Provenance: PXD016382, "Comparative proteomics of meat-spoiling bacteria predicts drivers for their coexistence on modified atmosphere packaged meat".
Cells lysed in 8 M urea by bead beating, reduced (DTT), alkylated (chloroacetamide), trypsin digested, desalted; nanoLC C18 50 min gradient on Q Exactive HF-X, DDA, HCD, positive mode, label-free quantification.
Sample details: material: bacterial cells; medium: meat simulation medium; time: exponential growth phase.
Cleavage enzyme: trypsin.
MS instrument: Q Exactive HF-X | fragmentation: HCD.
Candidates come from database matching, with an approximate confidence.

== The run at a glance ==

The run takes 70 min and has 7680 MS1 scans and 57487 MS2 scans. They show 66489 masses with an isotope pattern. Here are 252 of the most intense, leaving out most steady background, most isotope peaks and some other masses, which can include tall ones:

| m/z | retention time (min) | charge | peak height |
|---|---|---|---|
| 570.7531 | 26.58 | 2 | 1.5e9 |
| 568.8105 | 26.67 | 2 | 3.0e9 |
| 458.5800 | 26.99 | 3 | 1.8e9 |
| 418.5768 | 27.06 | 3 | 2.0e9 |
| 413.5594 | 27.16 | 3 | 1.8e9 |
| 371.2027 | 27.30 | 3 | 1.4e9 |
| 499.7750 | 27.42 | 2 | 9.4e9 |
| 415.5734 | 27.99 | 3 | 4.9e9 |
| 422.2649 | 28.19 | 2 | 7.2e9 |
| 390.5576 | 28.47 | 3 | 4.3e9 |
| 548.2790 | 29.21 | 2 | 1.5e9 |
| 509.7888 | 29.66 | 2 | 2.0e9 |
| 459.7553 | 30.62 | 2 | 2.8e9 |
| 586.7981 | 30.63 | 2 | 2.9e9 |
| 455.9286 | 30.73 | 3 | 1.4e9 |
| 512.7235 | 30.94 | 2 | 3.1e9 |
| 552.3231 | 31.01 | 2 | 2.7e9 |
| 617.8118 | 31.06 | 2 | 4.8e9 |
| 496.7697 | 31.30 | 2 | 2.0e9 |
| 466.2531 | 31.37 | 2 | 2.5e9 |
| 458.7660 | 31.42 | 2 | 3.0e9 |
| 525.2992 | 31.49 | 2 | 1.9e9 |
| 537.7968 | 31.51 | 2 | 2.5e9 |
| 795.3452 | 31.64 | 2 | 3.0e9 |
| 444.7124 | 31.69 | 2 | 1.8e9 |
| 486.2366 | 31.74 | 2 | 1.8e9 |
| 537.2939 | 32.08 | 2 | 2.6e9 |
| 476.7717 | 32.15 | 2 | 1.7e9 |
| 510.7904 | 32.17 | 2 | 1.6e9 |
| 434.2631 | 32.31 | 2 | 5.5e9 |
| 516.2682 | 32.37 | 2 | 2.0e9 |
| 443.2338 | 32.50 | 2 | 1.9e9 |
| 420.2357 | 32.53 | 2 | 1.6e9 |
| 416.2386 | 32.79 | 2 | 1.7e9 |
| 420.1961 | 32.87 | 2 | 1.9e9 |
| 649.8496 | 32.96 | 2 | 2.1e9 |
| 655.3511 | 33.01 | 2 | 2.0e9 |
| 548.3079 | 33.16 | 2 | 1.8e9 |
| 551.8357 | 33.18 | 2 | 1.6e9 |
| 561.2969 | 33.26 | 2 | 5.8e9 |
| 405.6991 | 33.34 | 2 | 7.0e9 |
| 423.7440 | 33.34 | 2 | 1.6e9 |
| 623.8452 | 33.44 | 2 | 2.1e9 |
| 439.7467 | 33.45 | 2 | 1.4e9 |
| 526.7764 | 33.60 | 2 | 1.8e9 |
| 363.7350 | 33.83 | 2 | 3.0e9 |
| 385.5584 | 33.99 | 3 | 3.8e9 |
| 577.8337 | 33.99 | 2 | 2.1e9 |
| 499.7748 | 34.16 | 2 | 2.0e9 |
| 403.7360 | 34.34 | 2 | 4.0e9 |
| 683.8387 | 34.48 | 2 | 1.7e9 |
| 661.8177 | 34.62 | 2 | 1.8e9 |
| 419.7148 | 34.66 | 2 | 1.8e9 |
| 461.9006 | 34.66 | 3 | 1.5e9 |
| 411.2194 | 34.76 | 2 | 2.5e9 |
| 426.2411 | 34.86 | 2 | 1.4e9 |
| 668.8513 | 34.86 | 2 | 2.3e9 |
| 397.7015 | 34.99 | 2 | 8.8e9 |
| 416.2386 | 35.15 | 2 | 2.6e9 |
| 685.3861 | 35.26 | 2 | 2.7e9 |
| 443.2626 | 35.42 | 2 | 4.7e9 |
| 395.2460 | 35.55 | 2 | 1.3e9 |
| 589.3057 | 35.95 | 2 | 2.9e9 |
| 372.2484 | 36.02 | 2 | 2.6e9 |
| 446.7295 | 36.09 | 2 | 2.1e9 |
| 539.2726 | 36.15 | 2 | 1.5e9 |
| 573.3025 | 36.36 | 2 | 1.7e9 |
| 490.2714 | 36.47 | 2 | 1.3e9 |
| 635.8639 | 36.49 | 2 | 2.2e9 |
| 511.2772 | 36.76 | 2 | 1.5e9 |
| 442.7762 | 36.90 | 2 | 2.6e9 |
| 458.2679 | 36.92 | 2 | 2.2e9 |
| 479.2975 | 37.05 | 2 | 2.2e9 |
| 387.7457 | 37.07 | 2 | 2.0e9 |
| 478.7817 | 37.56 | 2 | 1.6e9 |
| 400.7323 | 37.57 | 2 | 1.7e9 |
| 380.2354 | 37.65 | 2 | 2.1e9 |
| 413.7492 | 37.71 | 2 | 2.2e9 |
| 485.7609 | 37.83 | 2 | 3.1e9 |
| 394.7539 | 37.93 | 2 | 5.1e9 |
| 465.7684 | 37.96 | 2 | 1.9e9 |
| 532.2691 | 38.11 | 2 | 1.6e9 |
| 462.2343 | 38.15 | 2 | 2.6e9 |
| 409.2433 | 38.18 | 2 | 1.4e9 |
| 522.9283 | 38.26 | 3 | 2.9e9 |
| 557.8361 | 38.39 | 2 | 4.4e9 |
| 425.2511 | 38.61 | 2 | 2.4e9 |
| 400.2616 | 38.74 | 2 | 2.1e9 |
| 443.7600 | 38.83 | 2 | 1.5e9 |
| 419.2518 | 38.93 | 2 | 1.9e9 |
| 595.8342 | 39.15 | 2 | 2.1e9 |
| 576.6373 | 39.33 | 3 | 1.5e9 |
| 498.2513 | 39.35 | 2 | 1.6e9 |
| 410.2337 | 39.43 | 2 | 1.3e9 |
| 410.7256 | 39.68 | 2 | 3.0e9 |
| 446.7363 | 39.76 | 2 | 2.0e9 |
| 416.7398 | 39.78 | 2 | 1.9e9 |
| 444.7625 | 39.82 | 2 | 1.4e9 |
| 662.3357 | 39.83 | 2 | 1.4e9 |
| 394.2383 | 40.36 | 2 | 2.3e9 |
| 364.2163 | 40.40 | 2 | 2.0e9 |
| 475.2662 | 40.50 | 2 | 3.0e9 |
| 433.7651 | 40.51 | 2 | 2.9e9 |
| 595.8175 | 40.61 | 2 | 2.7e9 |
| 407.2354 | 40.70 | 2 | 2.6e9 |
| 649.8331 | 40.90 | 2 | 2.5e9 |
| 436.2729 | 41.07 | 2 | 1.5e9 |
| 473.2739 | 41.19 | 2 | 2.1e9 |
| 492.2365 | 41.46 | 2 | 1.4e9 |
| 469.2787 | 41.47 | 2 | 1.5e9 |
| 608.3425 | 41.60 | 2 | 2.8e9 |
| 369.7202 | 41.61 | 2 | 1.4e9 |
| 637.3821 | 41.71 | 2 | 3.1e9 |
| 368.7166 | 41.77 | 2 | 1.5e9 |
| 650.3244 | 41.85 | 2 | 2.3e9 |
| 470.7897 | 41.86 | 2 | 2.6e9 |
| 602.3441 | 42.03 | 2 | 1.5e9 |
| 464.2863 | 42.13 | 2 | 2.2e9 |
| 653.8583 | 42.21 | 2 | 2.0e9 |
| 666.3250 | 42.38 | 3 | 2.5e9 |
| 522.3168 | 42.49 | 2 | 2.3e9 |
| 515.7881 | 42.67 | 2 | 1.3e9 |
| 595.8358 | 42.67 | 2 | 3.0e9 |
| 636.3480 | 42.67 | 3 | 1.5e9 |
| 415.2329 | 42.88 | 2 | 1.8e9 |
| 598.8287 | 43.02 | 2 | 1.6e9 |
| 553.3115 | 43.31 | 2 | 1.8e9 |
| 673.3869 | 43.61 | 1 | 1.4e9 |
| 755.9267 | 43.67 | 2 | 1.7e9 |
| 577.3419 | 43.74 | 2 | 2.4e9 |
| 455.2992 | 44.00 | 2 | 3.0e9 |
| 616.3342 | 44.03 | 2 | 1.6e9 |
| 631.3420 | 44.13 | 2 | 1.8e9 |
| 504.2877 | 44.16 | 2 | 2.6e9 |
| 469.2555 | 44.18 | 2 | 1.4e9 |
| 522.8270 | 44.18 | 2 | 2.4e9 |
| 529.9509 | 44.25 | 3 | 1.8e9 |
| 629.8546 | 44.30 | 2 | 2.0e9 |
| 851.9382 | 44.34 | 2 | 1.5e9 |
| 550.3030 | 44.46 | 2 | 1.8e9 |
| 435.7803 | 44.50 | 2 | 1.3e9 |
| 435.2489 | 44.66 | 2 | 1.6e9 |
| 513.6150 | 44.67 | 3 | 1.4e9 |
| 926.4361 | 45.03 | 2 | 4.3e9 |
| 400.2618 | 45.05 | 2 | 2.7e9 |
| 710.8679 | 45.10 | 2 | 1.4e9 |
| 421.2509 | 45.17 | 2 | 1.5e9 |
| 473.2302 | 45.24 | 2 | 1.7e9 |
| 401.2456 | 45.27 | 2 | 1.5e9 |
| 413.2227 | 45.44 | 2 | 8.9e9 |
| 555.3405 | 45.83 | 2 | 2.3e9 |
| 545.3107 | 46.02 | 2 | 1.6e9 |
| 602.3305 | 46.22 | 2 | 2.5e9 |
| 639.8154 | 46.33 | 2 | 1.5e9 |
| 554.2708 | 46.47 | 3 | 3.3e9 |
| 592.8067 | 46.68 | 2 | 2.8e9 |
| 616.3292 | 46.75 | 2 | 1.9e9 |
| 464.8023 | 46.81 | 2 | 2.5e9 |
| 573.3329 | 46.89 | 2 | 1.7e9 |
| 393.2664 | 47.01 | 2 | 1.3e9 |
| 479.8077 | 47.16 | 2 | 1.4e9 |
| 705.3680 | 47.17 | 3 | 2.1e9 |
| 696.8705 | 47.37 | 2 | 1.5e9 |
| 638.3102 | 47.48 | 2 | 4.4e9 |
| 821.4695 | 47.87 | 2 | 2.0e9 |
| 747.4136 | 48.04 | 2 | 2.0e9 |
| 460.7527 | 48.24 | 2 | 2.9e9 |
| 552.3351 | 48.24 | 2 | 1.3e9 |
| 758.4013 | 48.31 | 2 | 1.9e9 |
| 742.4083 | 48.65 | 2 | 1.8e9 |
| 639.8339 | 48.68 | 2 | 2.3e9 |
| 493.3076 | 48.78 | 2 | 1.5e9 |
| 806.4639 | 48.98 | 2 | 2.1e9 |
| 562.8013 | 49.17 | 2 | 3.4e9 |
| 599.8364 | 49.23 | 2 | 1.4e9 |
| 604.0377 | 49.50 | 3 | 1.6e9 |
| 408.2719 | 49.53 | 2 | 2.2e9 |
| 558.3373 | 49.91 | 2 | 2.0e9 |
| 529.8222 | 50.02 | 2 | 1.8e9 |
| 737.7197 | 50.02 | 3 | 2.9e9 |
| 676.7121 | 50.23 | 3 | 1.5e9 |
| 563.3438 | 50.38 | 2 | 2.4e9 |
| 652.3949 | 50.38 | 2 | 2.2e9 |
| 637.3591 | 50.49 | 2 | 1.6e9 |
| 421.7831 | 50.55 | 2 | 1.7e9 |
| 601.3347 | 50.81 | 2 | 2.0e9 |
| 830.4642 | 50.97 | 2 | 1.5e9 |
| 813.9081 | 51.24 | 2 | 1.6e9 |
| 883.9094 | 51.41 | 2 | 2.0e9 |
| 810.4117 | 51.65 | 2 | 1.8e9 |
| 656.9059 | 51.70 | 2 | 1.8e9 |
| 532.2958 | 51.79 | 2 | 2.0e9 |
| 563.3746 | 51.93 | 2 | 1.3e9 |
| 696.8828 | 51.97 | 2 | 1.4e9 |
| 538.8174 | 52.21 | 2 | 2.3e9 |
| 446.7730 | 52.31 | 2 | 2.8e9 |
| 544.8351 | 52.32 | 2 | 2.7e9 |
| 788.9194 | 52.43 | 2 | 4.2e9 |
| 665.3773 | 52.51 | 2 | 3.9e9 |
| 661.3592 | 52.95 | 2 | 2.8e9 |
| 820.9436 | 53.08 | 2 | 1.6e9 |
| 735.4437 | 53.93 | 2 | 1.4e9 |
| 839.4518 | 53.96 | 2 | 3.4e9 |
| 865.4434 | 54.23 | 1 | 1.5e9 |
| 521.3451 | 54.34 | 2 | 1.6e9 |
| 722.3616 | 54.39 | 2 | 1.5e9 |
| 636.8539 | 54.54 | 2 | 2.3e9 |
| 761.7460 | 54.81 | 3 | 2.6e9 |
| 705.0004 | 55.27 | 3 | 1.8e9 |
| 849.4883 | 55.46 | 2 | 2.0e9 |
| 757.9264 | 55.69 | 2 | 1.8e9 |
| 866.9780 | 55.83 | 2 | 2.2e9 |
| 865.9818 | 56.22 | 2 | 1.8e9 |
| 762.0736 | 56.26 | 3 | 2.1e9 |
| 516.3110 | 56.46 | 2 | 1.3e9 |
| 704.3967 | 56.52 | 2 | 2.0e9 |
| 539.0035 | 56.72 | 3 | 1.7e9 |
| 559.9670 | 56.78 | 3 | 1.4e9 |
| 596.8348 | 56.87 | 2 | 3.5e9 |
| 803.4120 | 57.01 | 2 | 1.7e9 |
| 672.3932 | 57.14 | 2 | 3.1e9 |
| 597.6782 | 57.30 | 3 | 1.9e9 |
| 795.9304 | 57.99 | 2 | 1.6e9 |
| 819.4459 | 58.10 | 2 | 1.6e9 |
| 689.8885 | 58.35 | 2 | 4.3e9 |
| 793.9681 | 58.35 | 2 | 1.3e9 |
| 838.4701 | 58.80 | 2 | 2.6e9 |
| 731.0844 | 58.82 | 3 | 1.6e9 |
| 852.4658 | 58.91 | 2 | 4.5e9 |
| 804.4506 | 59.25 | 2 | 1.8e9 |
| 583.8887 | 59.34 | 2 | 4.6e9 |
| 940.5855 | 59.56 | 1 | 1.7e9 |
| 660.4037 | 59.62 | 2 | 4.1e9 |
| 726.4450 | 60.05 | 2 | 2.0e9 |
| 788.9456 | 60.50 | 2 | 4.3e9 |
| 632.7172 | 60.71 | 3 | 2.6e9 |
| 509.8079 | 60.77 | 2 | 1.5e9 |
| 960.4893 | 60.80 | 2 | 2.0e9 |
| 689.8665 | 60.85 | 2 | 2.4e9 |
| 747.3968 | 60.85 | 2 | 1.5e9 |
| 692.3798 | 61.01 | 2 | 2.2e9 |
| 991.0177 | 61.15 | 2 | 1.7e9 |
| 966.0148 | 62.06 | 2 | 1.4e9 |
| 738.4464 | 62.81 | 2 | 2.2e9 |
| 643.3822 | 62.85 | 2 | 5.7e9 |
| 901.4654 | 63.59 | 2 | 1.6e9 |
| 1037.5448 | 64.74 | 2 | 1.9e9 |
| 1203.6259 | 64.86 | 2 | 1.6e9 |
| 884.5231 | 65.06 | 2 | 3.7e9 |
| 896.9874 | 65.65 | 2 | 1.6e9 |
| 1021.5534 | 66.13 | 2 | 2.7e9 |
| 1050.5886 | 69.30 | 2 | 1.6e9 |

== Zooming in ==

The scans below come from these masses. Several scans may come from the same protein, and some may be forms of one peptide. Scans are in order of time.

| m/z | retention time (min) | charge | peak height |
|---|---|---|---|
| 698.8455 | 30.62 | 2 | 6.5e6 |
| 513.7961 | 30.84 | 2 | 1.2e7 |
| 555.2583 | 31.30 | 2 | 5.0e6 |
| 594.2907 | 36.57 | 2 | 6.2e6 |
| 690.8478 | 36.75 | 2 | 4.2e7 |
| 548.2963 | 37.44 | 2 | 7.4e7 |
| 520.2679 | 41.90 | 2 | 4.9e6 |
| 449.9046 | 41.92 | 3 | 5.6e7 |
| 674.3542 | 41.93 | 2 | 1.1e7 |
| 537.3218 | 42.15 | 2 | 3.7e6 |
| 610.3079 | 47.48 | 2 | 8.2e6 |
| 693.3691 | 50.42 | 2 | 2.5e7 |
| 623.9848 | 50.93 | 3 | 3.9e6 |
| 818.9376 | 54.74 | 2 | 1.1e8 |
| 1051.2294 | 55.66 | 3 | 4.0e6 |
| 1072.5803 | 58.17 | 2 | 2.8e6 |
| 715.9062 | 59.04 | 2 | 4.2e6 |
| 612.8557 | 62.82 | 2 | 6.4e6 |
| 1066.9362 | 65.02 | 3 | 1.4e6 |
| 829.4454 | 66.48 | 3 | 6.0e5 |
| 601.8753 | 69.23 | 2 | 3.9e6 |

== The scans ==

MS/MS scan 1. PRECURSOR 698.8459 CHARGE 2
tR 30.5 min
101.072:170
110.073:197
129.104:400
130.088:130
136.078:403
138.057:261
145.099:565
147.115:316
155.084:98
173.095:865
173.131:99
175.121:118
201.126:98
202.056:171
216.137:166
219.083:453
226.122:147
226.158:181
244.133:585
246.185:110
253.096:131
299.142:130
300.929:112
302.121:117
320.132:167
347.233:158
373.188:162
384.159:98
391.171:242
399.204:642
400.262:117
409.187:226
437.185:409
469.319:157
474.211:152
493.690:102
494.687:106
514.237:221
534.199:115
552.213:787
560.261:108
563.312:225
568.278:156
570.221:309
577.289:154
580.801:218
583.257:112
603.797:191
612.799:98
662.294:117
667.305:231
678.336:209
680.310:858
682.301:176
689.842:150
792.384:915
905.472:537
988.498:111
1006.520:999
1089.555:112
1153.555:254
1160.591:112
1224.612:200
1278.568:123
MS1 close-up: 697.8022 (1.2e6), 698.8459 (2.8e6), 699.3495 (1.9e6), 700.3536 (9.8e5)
Peak labels: [(129.104, "y1-18"), (130.088, "y1-17"), (145.099, "a2"), (147.115, "y1"), (155.084, "b2-18"), (173.095, "b2"), (173.131, "int TV-28"), (201.126, "int TV"), (216.137, "a3"), (219.083, "int AM(ox)"), (226.122, "b3-18"), (244.133, "b3"), (246.185, "y2"), (302.121, "int AM(ox)T-18"), (320.132, "int AM(ox)T"), (347.233, "y3"), (391.171, "b4"), (474.211, "b5-18"), (563.312, "y5"), (568.278, "y10-18^2"), (580.801, "y11-64^2"), (603.797, "y11-18^2"), (612.799, "y11^2"), (678.336, "y6"), (689.842, "precursor-18^2"), (792.384, "y7"), (905.472, "y8"), (1006.520, "y9"), (1089.555, "y10-64"), (1153.555, "y10"), (1160.591, "y11-64")]
ID: TAAM(ox)TINDTDTVK
Estimated confidence: 0.99
Not ruled out: none found
From: NEAT domain-containing protein (CNY62_10205, A0A291KHS3)

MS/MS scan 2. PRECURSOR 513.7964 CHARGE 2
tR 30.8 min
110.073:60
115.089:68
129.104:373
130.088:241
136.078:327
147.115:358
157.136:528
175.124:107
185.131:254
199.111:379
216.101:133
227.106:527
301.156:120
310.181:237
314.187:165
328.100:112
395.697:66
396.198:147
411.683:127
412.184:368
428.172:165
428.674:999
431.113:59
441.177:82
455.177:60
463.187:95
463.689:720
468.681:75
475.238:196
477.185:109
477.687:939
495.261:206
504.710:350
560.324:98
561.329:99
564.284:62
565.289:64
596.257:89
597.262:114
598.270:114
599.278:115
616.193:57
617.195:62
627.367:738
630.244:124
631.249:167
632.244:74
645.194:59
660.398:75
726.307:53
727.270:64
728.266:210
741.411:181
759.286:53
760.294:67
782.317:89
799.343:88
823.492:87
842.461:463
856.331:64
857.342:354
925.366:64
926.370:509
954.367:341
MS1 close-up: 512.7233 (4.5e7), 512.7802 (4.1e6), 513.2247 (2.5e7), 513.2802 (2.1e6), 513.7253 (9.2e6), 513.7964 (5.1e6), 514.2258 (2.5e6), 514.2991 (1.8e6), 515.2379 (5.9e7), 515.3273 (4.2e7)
Peak labels: [(157.136, "a2"), (175.124, "y1"), (185.131, "b2"), (314.187, "y5^2"), (627.367, "y5"), (741.411, "y6"), (842.461, "y7")]
ID: AITNPNLQR
Estimated confidence: 0.60
Not ruled out: none found
From: 3'-5' exoribonuclease YhaM (yhaM, A0A1D2JT56), if the peptide is right

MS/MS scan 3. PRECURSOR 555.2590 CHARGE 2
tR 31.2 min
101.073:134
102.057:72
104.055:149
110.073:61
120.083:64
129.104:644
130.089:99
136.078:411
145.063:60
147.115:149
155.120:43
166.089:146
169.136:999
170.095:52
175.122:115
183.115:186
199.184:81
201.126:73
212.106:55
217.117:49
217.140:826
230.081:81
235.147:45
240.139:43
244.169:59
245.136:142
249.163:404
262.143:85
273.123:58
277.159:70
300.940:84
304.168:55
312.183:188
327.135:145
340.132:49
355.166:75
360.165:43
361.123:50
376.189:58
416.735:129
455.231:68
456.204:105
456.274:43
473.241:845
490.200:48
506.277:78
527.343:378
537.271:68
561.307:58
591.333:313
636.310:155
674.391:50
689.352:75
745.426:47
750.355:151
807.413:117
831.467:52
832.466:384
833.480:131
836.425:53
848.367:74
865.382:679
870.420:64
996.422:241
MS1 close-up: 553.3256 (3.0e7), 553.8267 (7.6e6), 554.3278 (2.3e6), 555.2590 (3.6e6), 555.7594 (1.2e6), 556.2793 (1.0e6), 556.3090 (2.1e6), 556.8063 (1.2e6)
Peak labels: [(104.055, "imm M"), (129.104, "y1-18"), (130.089, "y1-17"), (136.078, "imm Y"), (147.115, "y1"), (212.106, "int PN"), (217.140, "a2"), (230.081, "int DN"), (245.136, "b2"), (262.143, "y2"), (327.135, "int PND"), (360.165, "b3"), (361.123, "int MDN"), (376.189, "y3"), (455.231, "y4-18"), (456.204, "b4-18"), (473.241, "y4"), (490.200, "y8-17^2"), (636.310, "y5"), (750.355, "y6"), (848.367, "b7"), (865.382, "y7"), (996.422, "y8")]
ID: LMDNYPNDK
Estimated confidence: 0.99
Not ruled out: none found
From: DNA phosphorothioation-dependent restriction protein DptF (dptF, A0A1D2LKS2)
Likely interfering peptide: YISALKEER (2+, m/z 554.81): y1 175.122, b2 277.159, y2 304.168, y4 561.307, y5 674.391, y6 745.426, y7 832.466

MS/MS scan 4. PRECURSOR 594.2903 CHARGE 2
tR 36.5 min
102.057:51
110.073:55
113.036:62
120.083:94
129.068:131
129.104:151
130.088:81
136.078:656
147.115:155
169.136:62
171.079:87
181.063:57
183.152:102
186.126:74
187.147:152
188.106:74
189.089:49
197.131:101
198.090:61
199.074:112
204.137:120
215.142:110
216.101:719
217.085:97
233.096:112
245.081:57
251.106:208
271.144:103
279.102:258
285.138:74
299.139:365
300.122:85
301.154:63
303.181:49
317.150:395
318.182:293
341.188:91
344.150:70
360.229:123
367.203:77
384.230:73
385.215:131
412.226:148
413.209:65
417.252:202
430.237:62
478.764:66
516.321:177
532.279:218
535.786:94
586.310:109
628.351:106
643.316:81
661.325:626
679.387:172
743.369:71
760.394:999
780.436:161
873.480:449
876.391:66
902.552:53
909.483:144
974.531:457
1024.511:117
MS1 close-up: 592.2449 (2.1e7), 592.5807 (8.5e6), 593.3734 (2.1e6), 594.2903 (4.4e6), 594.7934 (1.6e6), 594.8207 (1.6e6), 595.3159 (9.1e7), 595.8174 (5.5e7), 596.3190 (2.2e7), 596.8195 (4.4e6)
Peak labels: [(102.057, "imm E"), (129.104, "y1-18"), (130.088, "y1-17"), (136.078, "imm Y"), (147.115, "y1"), (251.106, "a2"), (271.144, "int GVN"), (279.102, "b2"), (360.229, "y3"), (516.321, "y5"), (679.387, "y6"), (780.436, "y7"), (909.483, "y8"), (1024.511, "y9")]
ID: YDETYGVNVK
Estimated confidence: 0.99
Not ruled out: none found
From: NEAT domain-containing protein (CNY62_10205, A0A291KHS3)

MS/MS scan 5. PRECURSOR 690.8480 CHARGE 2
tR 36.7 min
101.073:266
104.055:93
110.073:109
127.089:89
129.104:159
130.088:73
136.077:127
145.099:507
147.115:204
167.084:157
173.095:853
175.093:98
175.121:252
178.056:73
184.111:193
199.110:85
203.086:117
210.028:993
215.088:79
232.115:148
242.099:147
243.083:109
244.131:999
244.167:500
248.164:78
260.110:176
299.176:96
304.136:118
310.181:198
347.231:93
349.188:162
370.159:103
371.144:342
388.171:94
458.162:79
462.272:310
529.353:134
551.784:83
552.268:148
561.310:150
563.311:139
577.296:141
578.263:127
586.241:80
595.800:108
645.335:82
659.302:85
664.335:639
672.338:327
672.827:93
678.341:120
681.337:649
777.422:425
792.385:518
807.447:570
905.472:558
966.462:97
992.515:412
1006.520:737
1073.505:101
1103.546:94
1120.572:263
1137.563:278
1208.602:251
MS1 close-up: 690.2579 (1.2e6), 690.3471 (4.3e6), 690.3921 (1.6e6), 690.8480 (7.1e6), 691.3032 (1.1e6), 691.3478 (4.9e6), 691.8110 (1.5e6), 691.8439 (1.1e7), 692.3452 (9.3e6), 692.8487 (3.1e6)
Against scan 1, the neutral mass is about 16.00 Da lighter. Shared peaks include scan 1's b3, y1, y3, y5, y6, y7, y8 and y9. Shifted by that mass: that scan's y10 to 1137.563.
Peak labels: [(104.055, "imm M"), (129.104, "y1-18"), (130.088, "y1-17"), (145.099, "a2"), (147.115, "y1"), (173.095, "b2"), (244.131, "b3"), (304.136, "int AMT"), (347.231, "y3"), (563.311, "y5"), (595.800, "y11-18^2"), (678.341, "y6"), (792.385, "y7"), (905.472, "y8"), (1006.520, "y9"), (1137.563, "y10"), (1208.602, "y11")]
ID: TAAMTINDTDTVK
Estimated confidence: 0.99
Not ruled out: none found
From: NEAT domain-containing protein (CNY62_10205, A0A291KHS3)
Likely interfering peptide: QMQSQISDLSSR (2+, m/z 690.33): y1 175.121, b2 260.110, y3 349.188, b3 388.171, y4 462.272, y6 664.335, y7 777.422, y9 992.515, y10 1120.572

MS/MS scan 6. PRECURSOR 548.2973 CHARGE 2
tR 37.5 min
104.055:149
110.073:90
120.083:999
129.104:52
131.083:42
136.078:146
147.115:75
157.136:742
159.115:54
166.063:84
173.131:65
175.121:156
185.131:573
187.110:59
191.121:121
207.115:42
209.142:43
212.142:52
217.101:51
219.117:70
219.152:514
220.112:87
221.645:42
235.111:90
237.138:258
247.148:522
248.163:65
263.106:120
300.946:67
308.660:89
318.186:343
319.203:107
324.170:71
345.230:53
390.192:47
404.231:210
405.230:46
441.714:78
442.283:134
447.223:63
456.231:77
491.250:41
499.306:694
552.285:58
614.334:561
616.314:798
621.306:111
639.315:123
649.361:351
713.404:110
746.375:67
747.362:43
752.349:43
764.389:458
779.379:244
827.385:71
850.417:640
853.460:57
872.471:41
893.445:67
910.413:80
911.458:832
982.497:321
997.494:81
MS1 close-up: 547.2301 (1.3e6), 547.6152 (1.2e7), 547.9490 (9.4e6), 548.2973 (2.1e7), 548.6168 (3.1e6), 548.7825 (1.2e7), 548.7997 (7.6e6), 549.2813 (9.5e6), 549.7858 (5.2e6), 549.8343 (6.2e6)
Peak labels: [(120.083, "imm F"), (129.104, "y1-18"), (147.115, "y1"), (157.136, "a2"), (185.131, "b2"), (248.163, "y2"), (319.203, "y3"), (456.231, "y8^2"), (649.361, "y6"), (746.375, "y7-18"), (747.362, "y7-17"), (764.389, "y7"), (893.445, "y8-18"), (911.458, "y8"), (982.497, "y9")]
ID: LAFDTTQATK
Estimated confidence: 0.99
Not ruled out: none found
From: NEAT domain-containing protein (CNY62_10205, A0A291KHS3)
Likely interfering peptide: VFAYPDTQR (2+, m/z 548.78): y1 175.121, b2 247.148, b3 318.186, y3 404.231, y5 616.314, y6 779.379, y7 850.417, y8 997.494

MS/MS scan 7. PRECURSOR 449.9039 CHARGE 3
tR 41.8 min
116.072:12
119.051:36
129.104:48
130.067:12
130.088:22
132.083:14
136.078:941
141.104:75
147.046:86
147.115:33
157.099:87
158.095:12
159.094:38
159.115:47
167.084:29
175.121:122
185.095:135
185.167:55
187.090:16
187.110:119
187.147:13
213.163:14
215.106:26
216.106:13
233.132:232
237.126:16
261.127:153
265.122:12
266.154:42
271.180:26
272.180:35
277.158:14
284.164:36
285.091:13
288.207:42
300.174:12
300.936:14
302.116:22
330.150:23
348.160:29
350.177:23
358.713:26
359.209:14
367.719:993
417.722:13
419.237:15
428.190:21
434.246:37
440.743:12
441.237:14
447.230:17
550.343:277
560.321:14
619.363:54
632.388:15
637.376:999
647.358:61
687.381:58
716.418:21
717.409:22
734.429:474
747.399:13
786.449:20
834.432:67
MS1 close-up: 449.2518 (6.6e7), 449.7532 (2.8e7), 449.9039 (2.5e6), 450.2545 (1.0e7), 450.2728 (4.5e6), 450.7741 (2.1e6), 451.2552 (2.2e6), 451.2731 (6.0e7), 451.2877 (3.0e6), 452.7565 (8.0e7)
Peak labels: [(130.088, "y1-17"), (147.115, "y1"), (159.094, "imm W"), (272.180, "a2"), (300.174, "b2"), (350.177, "y9^3"), (747.399, "y6"), (834.432, "y7")]
ID: LWDVSDEDLKK
Estimated confidence: 0.90
Not ruled out: none found
From: 3'-5' exoribonuclease YhaM (yhaM, A0A1D2JT56)

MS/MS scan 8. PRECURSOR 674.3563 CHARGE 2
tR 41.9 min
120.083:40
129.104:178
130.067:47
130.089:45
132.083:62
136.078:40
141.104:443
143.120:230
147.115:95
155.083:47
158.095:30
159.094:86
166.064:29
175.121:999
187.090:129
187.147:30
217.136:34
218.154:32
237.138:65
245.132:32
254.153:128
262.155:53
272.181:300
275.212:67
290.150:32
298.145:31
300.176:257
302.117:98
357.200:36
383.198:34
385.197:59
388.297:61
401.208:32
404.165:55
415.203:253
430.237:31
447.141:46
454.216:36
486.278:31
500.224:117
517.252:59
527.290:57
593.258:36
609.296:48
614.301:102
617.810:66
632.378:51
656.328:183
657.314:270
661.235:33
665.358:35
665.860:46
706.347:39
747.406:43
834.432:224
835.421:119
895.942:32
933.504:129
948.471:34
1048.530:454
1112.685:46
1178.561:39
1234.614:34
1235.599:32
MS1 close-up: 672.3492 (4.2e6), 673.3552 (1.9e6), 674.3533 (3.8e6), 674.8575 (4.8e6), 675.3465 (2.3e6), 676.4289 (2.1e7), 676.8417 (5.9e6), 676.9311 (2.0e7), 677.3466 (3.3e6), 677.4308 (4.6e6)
The same neutral mass as scan 7, in a different charge state and at about the same time. Shared peaks include that scan's b2, y1, y6 and y7.
Peak labels: [(129.104, "y1-18"), (130.089, "y1-17"), (147.115, "y1"), (159.094, "imm W"), (272.181, "a2"), (275.212, "y2"), (300.176, "b2"), (388.297, "y3"), (415.203, "b3"), (447.141, "int SDED"), (609.296, "y10-17^2"), (617.810, "y10^2"), (747.406, "y6"), (834.432, "y7"), (933.504, "y8"), (1048.530, "y9"), (1234.614, "y10")]
ID: LWDVSDEDLKK
Estimated confidence: 0.99
Not ruled out: none found
From: 3'-5' exoribonuclease YhaM (yhaM, A0A1D2JT56)

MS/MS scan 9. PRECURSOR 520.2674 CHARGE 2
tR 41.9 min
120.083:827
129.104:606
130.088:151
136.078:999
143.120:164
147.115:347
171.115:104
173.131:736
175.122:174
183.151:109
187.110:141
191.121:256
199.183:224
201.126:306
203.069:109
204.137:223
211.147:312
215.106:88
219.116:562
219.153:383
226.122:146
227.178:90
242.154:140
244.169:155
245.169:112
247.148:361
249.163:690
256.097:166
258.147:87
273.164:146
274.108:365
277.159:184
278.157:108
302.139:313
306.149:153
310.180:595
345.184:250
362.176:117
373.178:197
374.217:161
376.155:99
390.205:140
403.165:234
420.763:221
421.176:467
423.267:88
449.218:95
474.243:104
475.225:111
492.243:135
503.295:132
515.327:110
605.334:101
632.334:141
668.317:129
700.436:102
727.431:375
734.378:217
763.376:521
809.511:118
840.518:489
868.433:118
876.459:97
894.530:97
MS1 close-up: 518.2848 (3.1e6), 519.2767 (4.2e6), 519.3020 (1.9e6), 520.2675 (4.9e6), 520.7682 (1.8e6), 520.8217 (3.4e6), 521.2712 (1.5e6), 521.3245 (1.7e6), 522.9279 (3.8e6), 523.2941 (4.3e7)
Peak labels: [(129.104, "y1-18"), (130.088, "y1-17"), (136.078, "imm Y"), (147.115, "y1"), (249.163, "a2"), (258.147, "y2-18"), (277.159, "b2"), (373.178, "y3-17"), (390.205, "y3"), (632.334, "y5"), (763.376, "y6"), (876.459, "y7")]
ID: YLMEINEK
Estimated confidence: 0.99
Not ruled out: none found
From: DNA phosphorothioation-dependent restriction protein DptF (dptF, A0A1D2LKS2)

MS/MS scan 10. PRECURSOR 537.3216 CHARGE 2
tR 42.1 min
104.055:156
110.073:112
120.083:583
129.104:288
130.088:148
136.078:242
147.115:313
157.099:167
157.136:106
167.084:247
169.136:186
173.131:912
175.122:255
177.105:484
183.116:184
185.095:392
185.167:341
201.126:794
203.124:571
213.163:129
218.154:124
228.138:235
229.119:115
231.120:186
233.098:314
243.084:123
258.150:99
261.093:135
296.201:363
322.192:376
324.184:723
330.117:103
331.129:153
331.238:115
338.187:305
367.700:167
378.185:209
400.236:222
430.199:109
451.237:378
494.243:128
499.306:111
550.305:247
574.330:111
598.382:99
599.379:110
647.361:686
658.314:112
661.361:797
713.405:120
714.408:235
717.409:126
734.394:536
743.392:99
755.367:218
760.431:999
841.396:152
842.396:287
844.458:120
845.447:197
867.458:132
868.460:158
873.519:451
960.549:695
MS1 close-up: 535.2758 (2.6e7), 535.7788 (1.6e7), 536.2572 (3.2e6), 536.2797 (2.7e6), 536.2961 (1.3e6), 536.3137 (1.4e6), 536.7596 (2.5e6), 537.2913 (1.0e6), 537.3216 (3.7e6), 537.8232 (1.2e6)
Peak labels: [(129.104, "y1-18"), (130.088, "y1-17"), (147.115, "y1"), (173.131, "a2"), (183.116, "b2-18"), (201.126, "b2"), (218.154, "y2"), (296.201, "b3-18"), (331.129, "int SNE"), (331.238, "y3"), (430.199, "int VSNE"), (574.330, "y5"), (661.361, "y6"), (760.431, "y7"), (873.519, "y8"), (960.549, "y9")]
ID: ISIVSNEIAK
Estimated confidence: 0.99
Not ruled out: none found
From: 3'-5' exoribonuclease YhaM (yhaM, A0A1D2JT56)

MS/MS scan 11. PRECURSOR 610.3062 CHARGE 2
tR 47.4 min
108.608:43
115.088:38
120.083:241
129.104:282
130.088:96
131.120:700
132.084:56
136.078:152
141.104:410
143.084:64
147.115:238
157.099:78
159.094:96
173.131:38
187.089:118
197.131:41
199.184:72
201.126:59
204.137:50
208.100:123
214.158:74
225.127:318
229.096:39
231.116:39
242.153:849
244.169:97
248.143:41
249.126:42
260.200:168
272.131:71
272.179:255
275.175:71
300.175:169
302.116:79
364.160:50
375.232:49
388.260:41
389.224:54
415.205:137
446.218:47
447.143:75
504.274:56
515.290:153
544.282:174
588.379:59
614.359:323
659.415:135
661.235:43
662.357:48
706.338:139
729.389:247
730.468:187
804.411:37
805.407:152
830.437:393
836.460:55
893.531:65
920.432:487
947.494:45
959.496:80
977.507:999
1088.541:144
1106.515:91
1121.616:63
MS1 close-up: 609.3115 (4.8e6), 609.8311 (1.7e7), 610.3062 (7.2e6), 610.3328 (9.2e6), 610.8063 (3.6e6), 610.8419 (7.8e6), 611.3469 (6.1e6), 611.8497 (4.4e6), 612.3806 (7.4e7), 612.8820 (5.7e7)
Against scan 7, the neutral mass is about 128.09 Da lighter. The peaks in common include scan 7's b2 and y1. Moved by the same mass: that scan's y7 to 706.338 (y6 here).
Peak labels: [(129.104, "y1-18"), (130.088, "y1-17"), (147.115, "y1"), (159.094, "imm W"), (260.200, "y2"), (272.179, "a2"), (300.175, "b2"), (375.232, "y3"), (415.205, "b3"), (447.143, "int SDED"), (504.274, "y4"), (706.338, "y6"), (805.407, "y7"), (920.432, "y8"), (1106.515, "y9")]
ID: LWDVSDEDLK
Estimated confidence: 0.99
Not ruled out: none found
From: 3'-5' exoribonuclease YhaM (yhaM, A0A1D2JT56)

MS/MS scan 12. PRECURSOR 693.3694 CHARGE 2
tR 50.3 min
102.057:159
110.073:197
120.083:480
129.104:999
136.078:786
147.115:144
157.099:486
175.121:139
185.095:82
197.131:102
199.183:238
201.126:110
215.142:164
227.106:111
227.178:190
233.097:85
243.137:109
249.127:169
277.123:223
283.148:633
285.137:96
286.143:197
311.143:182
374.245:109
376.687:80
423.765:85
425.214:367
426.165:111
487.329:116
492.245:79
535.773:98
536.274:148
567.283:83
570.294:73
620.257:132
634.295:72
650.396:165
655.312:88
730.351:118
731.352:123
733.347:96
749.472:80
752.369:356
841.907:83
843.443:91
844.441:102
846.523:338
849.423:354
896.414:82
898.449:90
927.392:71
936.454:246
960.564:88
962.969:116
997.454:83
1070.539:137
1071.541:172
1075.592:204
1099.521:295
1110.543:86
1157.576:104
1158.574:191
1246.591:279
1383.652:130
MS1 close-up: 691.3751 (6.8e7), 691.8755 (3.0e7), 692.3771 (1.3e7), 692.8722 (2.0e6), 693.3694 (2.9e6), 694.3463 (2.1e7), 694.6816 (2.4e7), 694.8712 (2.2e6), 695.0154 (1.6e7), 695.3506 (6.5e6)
Peak labels: [(120.083, "imm F"), (129.104, "y1-18"), (136.078, "imm Y"), (147.115, "y1"), (283.148, "a2"), (311.143, "b2"), (374.245, "y3"), (423.765, "y7^2"), (487.329, "y4"), (650.396, "y5"), (749.472, "y6"), (846.523, "y7"), (960.564, "y8"), (1075.592, "y9")]
ID: YFDNPVYIQVK
Estimated confidence: 0.99
Not ruled out: none found
From: NEAT domain-containing protein (CNY62_10205, A0A291KHS3)
Likely interfering peptide: GVEIEAVHFYSPPYTSER (3+, m/z 694.34): b2 157.099, y1 175.121, b3 286.143, y4 492.245, y5 655.312, y6 752.369, y7 849.423, y8 936.454, y9 1099.521, y10 1246.591, y11 1383.652

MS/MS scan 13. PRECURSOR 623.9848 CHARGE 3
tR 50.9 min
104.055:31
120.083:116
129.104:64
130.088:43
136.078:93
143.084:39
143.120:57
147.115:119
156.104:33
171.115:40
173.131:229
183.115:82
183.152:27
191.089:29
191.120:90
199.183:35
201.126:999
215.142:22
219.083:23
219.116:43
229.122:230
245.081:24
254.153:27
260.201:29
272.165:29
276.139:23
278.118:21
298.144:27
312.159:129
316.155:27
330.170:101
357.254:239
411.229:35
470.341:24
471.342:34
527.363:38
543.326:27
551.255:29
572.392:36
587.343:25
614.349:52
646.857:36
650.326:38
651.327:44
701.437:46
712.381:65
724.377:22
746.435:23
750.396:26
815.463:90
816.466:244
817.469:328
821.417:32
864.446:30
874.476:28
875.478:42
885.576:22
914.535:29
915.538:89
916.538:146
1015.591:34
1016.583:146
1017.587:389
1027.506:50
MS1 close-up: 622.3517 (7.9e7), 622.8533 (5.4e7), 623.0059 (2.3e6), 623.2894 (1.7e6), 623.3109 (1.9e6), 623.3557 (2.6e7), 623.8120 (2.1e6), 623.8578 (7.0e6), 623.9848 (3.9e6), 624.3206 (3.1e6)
Peak labels: [(104.055, "imm M"), (129.104, "y1-18"), (130.088, "y1-17"), (136.078, "imm Y"), (147.115, "y1"), (201.126, "a2"), (229.122, "b2"), (260.201, "y2"), (298.144, "b3-18"), (316.155, "b3"), (527.363, "y5"), (646.857, "y11^2"), (712.381, "y12^2"), (821.417, "y14^2"), (885.576, "y8")]
ID: EVSMMDEYMVKPAVIK
Estimated confidence: 0.90
Not ruled out: none found
From: NEAT domain-containing protein (CNY62_10205, A0A291KHS3)

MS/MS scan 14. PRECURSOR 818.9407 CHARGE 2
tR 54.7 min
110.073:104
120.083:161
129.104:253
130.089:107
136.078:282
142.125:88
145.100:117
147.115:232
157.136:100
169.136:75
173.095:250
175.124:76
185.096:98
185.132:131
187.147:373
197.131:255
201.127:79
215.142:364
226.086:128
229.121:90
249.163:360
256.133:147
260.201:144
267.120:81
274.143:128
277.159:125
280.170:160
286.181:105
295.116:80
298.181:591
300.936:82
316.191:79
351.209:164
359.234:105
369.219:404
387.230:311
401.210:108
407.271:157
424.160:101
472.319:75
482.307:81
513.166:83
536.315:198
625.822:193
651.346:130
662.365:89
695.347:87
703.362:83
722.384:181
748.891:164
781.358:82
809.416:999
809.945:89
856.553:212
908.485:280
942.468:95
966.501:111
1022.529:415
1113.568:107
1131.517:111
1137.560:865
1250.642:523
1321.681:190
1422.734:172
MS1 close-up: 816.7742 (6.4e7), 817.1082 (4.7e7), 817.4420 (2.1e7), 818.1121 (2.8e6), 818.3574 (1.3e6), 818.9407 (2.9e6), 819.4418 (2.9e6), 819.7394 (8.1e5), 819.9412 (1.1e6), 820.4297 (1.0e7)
Peak labels: [(120.083, "imm F"), (129.104, "y1-18"), (130.089, "y1-17"), (145.100, "int TA-28"), (147.115, "y1"), (157.136, "int AL-28"), (173.095, "int TA"), (185.132, "int AL"), (187.147, "a2"), (197.131, "b2-18"), (201.127, "int LD-28"), (215.142, "b2"), (229.121, "int LD"), (256.133, "int TTA-18"), (260.201, "y2"), (274.143, "int TTA"), (286.181, "int TAL"), (298.181, "b3-18"), (316.191, "b3"), (359.234, "a4"), (369.219, "b4-18"), (387.230, "b4"), (401.210, "int TALD"), (407.271, "y3"), (482.307, "b5-18"), (536.315, "y4"), (625.822, "y11^2"), (651.346, "y5"), (703.362, "y13-17^2"), (722.384, "y6"), (809.416, "y7"), (908.485, "y8"), (1022.529, "y9"), (1137.560, "y10"), (1250.642, "y11"), (1321.681, "y12"), (1422.734, "y13")]
ID: LTTALDNVSADEFLK
Estimated confidence: 0.99
Not ruled out: none found
From: 3'-5' exoribonuclease YhaM (yhaM, A0A1D2JT56)

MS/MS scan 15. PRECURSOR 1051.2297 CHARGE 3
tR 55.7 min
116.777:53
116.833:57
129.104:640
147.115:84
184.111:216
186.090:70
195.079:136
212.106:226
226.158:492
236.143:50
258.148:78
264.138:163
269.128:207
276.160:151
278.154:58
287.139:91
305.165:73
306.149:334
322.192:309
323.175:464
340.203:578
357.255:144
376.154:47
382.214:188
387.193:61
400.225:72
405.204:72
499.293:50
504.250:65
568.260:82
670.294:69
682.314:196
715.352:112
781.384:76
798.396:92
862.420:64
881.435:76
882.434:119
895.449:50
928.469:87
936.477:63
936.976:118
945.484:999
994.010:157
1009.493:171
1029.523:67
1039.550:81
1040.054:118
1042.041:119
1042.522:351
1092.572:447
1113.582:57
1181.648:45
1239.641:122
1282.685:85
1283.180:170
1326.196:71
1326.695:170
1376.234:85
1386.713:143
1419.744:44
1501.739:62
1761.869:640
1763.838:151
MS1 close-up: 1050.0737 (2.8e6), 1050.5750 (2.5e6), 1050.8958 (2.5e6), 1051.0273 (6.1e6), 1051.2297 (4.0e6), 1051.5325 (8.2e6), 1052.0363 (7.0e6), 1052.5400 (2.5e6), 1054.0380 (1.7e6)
Peak labels: [(129.104, "y1-18"), (147.115, "y1"), (186.090, "b2"), (269.128, "b3-18"), (287.139, "b3"), (357.255, "y3"), (382.214, "b4-18"), (400.225, "b4"), (499.293, "b5"), (1039.550, "y19^2"), (1040.054, "y19^2 isotope"), (1282.685, "y23^2"), (1283.180, "y23^2 isotope"), (1326.196, "y24^2"), (1326.695, "y24^2 isotope")]
ID: NATIVSPLEFPQAETPTEPEKPSTIDPLK isolated at M+2
Estimated confidence: 0.65
Not ruled out: NATIVSPLEFPQ(deam)AETPTEPEKPSTIDPLK isolated at M+1 0.25
From: NEAT domain-containing protein (CNY62_10205, A0A291KHS3)

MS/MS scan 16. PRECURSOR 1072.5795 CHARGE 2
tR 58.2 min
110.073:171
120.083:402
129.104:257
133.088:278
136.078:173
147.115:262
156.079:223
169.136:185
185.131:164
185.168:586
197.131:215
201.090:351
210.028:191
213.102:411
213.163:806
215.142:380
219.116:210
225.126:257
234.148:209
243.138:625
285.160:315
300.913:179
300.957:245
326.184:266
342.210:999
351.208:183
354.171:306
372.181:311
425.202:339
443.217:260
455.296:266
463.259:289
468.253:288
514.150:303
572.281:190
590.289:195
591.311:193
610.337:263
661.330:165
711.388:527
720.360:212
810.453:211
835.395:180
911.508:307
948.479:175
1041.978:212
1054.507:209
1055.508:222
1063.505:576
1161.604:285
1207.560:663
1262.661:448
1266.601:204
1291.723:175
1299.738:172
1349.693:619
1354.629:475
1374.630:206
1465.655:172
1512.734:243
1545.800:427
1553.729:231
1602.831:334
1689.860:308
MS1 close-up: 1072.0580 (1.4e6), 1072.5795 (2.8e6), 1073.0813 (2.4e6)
Peak labels: [(110.073, "imm H"), (136.078, "imm Y"), (156.079, "y1"), (185.168, "a2"), (213.102, "y2"), (213.163, "b2"), (285.160, "int GNL"), (326.184, "y3"), (342.210, "b3"), (455.296, "b4"), (610.337, "y6"), (711.388, "y7"), (810.453, "y8"), (911.508, "y9"), (1161.604, "y11"), (1262.661, "y12"), (1349.693, "y13"), (1545.800, "y15"), (1602.831, "y16"), (1689.860, "y17")]
ID: VIELSGPVSTSYTVTGNLLGH
Estimated confidence: 0.99
Not ruled out: none found
From: 3'-5' exoribonuclease YhaM (yhaM, A0A1D2JT56)

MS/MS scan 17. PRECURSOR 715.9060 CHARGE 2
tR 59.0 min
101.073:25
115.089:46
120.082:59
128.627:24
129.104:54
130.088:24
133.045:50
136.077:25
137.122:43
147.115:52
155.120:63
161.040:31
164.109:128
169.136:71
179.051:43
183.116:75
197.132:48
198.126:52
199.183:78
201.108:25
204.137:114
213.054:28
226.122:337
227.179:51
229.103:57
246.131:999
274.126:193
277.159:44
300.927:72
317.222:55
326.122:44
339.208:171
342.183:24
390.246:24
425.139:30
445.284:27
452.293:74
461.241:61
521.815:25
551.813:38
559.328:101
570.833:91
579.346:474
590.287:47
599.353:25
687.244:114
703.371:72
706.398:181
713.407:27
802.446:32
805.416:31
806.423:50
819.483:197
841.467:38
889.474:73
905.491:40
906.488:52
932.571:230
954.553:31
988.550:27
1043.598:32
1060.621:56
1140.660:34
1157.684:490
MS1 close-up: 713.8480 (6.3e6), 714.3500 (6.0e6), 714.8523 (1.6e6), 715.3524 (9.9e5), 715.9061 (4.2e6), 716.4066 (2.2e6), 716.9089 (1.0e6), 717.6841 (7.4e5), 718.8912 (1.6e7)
Peak labels: [(101.073, "imm Q"), (120.082, "imm F"), (129.104, "y1-18"), (130.088, "y1-17"), (133.045, "a1"), (147.115, "y1"), (198.126, "int PQ-28"), (199.183, "int LL-28"), (204.137, "y2"), (226.122, "int PQ"), (227.179, "int LL"), (246.131, "a2"), (274.126, "b2"), (317.222, "y3"), (339.208, "int LPQ"), (445.284, "y4"), (452.293, "int LPQL"), (559.328, "y5"), (570.833, "y10-17^2"), (579.346, "y10^2"), (706.398, "y6"), (713.407, "int PQLLFN"), (819.483, "y7"), (932.571, "y8"), (1043.598, "y9-17"), (1060.621, "y9"), (1140.660, "y10-17"), (1157.684, "y10")]
ID: C(cam)LPQLLFNQLGK
Estimated confidence: 0.99
Not ruled out: none found
From: DNA phosphorothioation-dependent restriction protein DptF (dptF, A0A1D2LKS2)

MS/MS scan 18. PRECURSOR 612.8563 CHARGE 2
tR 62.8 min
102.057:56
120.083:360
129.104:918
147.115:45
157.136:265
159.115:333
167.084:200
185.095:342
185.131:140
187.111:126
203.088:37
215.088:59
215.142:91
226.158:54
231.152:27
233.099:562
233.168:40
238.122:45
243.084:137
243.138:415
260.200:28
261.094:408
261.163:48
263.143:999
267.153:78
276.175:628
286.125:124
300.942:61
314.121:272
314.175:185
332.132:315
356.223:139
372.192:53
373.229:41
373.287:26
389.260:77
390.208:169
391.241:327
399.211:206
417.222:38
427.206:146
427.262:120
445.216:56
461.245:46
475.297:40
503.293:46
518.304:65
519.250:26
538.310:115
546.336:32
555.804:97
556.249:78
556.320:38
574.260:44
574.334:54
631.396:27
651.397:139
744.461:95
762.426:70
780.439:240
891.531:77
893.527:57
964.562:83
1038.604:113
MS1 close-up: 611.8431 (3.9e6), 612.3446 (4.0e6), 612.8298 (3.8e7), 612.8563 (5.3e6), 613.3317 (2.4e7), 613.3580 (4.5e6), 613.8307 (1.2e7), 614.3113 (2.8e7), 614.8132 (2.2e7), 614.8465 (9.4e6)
Peak labels: [(102.057, "imm E"), (120.083, "imm F"), (129.104, "y1-18"), (147.115, "y1"), (159.115, "a2"), (187.111, "b2"), (260.200, "y2"), (373.287, "y3"), (744.461, "y6"), (891.531, "y7"), (1038.604, "y8")]
ID: SVFFEELLLK
Estimated confidence: 0.90
Not ruled out: none found
From: DNA phosphorothioation-dependent restriction protein DptF (dptF, A0A1D2LKS2)

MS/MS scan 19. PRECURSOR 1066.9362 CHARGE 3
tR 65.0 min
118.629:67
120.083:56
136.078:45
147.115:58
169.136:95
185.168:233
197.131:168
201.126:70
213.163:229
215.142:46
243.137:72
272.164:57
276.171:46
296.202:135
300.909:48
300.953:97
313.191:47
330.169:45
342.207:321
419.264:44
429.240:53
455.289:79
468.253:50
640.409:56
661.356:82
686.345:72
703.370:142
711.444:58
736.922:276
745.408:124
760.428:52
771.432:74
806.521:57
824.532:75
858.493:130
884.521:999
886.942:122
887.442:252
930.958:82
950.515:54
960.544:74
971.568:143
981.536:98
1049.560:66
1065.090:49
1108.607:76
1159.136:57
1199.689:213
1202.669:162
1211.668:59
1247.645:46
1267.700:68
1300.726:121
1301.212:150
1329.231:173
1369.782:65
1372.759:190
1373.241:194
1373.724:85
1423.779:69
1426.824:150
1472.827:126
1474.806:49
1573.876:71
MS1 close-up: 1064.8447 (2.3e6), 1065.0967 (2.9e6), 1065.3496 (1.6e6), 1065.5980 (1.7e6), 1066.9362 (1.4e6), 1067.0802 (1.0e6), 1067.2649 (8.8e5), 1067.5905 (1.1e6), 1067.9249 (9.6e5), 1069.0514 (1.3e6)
Relative to scan 16, the neutral mass is about 1054.64 Da heavier. Recurring here: that scan's b2, b3 and b4.
Peak labels: [(136.078, "imm Y"), (147.115, "y1"), (185.168, "a2"), (201.126, "y2-17"), (213.163, "b2"), (330.169, "int ELS"), (342.207, "b3"), (455.289, "b4"), (661.356, "y6"), (760.428, "y7"), (960.544, "y9"), (1065.090, "y20^2"), (1108.607, "y21^2"), (1159.136, "y22^2"), (1202.669, "y23^2"), (1211.668, "b24-17^2"), (1267.700, "y12"), (1300.726, "y25^2"), (1329.231, "y26^2"), (1372.759, "y27^2")]
ID: VIELSGPVSTSYTVTGNLLGHISIVSNEIAK
Estimated confidence: 0.90
Not ruled out: none found
From: 3'-5' exoribonuclease YhaM (yhaM, A0A1D2JT56)

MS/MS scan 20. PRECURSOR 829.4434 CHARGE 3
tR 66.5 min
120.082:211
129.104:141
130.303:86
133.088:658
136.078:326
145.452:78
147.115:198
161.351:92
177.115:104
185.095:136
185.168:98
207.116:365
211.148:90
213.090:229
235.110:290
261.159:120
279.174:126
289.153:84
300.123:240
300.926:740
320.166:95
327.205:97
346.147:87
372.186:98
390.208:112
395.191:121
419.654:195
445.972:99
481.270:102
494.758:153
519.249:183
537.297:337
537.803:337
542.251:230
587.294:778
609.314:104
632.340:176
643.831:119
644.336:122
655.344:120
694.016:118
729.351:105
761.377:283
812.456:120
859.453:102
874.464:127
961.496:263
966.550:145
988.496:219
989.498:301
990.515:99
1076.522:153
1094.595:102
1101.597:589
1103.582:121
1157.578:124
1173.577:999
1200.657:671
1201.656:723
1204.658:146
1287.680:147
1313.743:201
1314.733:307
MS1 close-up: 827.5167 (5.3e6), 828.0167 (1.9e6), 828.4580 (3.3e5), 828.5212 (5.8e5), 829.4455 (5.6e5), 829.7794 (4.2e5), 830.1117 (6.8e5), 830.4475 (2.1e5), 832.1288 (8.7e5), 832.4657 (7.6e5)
Peak labels: [(120.082, "imm F"), (129.104, "y1-18"), (147.115, "y1"), (207.116, "a2"), (235.110, "b2"), (261.159, "y2"), (300.123, "int PDS"), (390.208, "y3"), (494.758, "b8^2"), (519.249, "y4"), (542.251, "int PDSLE"), (587.294, "y10^2"), (609.314, "b5"), (632.340, "y5"), (643.831, "y11^2"), (644.336, "y11^2 isotope"), (761.377, "y6"), (859.453, "b7"), (874.464, "y7"), (961.496, "y8"), (988.496, "b8"), (1076.522, "y9"), (1101.597, "b9"), (1173.577, "y10"), (1200.657, "b10"), (1201.656, "b10 isotope"), (1313.743, "b11")]
ID: SFLNFIHEIVIPDSLEIEENK
Estimated confidence: 0.99
Not ruled out: none found
From: DNA phosphorothioation-dependent restriction protein DptF (dptF, A0A1D2LKS2)

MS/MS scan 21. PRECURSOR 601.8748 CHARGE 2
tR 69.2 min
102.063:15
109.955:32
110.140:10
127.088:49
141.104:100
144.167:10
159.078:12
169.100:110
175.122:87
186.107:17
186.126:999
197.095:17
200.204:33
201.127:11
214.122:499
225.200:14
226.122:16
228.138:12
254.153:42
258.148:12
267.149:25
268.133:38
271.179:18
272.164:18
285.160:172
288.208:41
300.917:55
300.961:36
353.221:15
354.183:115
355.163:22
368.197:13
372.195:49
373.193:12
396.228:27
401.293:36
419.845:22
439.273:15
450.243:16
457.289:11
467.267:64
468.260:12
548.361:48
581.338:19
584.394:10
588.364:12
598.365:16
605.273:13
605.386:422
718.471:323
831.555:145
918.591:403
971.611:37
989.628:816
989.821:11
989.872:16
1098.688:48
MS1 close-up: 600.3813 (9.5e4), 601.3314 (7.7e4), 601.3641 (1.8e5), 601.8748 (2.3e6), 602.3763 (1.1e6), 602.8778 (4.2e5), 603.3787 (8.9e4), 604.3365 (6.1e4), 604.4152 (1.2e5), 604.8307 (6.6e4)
Peak labels: [(159.078, "int AS"), (175.122, "y1"), (186.126, "a2"), (197.095, "b2-17"), (201.127, "int SL"), (214.122, "b2"), (254.153, "int ASL-18"), (258.148, "int VAS"), (267.149, "b3-18"), (268.133, "b3-17"), (271.179, "y2-17"), (272.164, "int ASL"), (285.160, "b3"), (288.208, "y2"), (354.183, "b4-18"), (355.163, "b4-17"), (372.195, "b4"), (401.293, "y3"), (467.267, "b5-18"), (548.361, "y4"), (581.338, "b6-17"), (588.364, "y5-17"), (598.365, "b6"), (605.386, "y5"), (718.471, "y6"), (831.555, "y7"), (918.591, "y8"), (971.611, "y9-18"), (989.628, "y9")]
ID: NVASLLGFLIR
Estimated confidence: 0.99
Not ruled out: none found
From: DNA phosphorothioation-dependent restriction protein DptF (dptF, A0A1D2LKS2)

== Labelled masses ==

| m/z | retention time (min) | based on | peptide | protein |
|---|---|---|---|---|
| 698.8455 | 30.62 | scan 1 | TAAM(ox)TINDTDTVK | NEAT domain-containing protein (A0A291KHS3) |
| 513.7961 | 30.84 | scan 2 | AITNPNLQR (uncertain) | yhaM, if the peptide is right |
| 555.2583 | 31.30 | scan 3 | LMDNYPNDK | dptF |
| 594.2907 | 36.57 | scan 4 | YDETYGVNVK | NEAT domain-containing protein (A0A291KHS3) |
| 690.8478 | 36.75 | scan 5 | TAAMTINDTDTVK | NEAT domain-containing protein (A0A291KHS3) |
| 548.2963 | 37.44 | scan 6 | LAFDTTQATK | NEAT domain-containing protein (A0A291KHS3) |
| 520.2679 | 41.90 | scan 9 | YLMEINEK | dptF |
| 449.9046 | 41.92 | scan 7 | LWDVSDEDLKK | yhaM |
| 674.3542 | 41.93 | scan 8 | LWDVSDEDLKK | yhaM |
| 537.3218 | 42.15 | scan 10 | ISIVSNEIAK | yhaM |
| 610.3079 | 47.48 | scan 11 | LWDVSDEDLK | yhaM |
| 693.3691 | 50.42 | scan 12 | YFDNPVYIQVK | NEAT domain-containing protein (A0A291KHS3) |
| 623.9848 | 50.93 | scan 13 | EVSMMDEYMVKPAVIK | NEAT domain-containing protein (A0A291KHS3) |
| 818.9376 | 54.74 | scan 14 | LTTALDNVSADEFLK | yhaM |
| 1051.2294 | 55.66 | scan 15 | NATIVSPLEFPQAETPTEPEKPSTIDPLK isolated at M+2 (uncertain) | NEAT domain-containing protein (A0A291KHS3) |
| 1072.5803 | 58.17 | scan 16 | VIELSGPVSTSYTVTGNLLGH | yhaM |
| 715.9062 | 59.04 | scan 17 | C(cam)LPQLLFNQLGK | dptF |
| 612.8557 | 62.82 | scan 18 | SVFFEELLLK | dptF |
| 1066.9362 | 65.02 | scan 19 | VIELSGPVSTSYTVTGNLLGHISIVSNEIAK | yhaM |
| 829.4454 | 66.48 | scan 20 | SFLNFIHEIVIPDSLEIEENK | dptF |
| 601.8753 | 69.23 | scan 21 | NVASLLGFLIR | dptF |

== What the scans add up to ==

- Scans 1, 4, 5, 6, 12, 13 and 15: 6 peptides of NEAT domain-containing protein (CNY62_10205, A0A291KHS3). These scans cover residues 212-222, 227-239, 298-307, 868-896, 916-931 and 1004-1013 of its 1474 residues.
- Scans 3, 9, 17, 18, 20 and 21: 6 peptides of DNA phosphorothioation-dependent restriction protein DptF (dptF, A0A1D2LKS2). These scans cover residues 201-210, 271-303, 363-373, 522-530 and 541-548 of its 567 residues.
- Scans 7, 8, 10, 11, 14, 16 and 19: 6 peptides of 3'-5' exoribonuclease YhaM (yhaM, A0A1D2JT56). These scans cover residues 50-60, 89-103 and 198-228 of its 317 residues. Scan 2 may belong here too.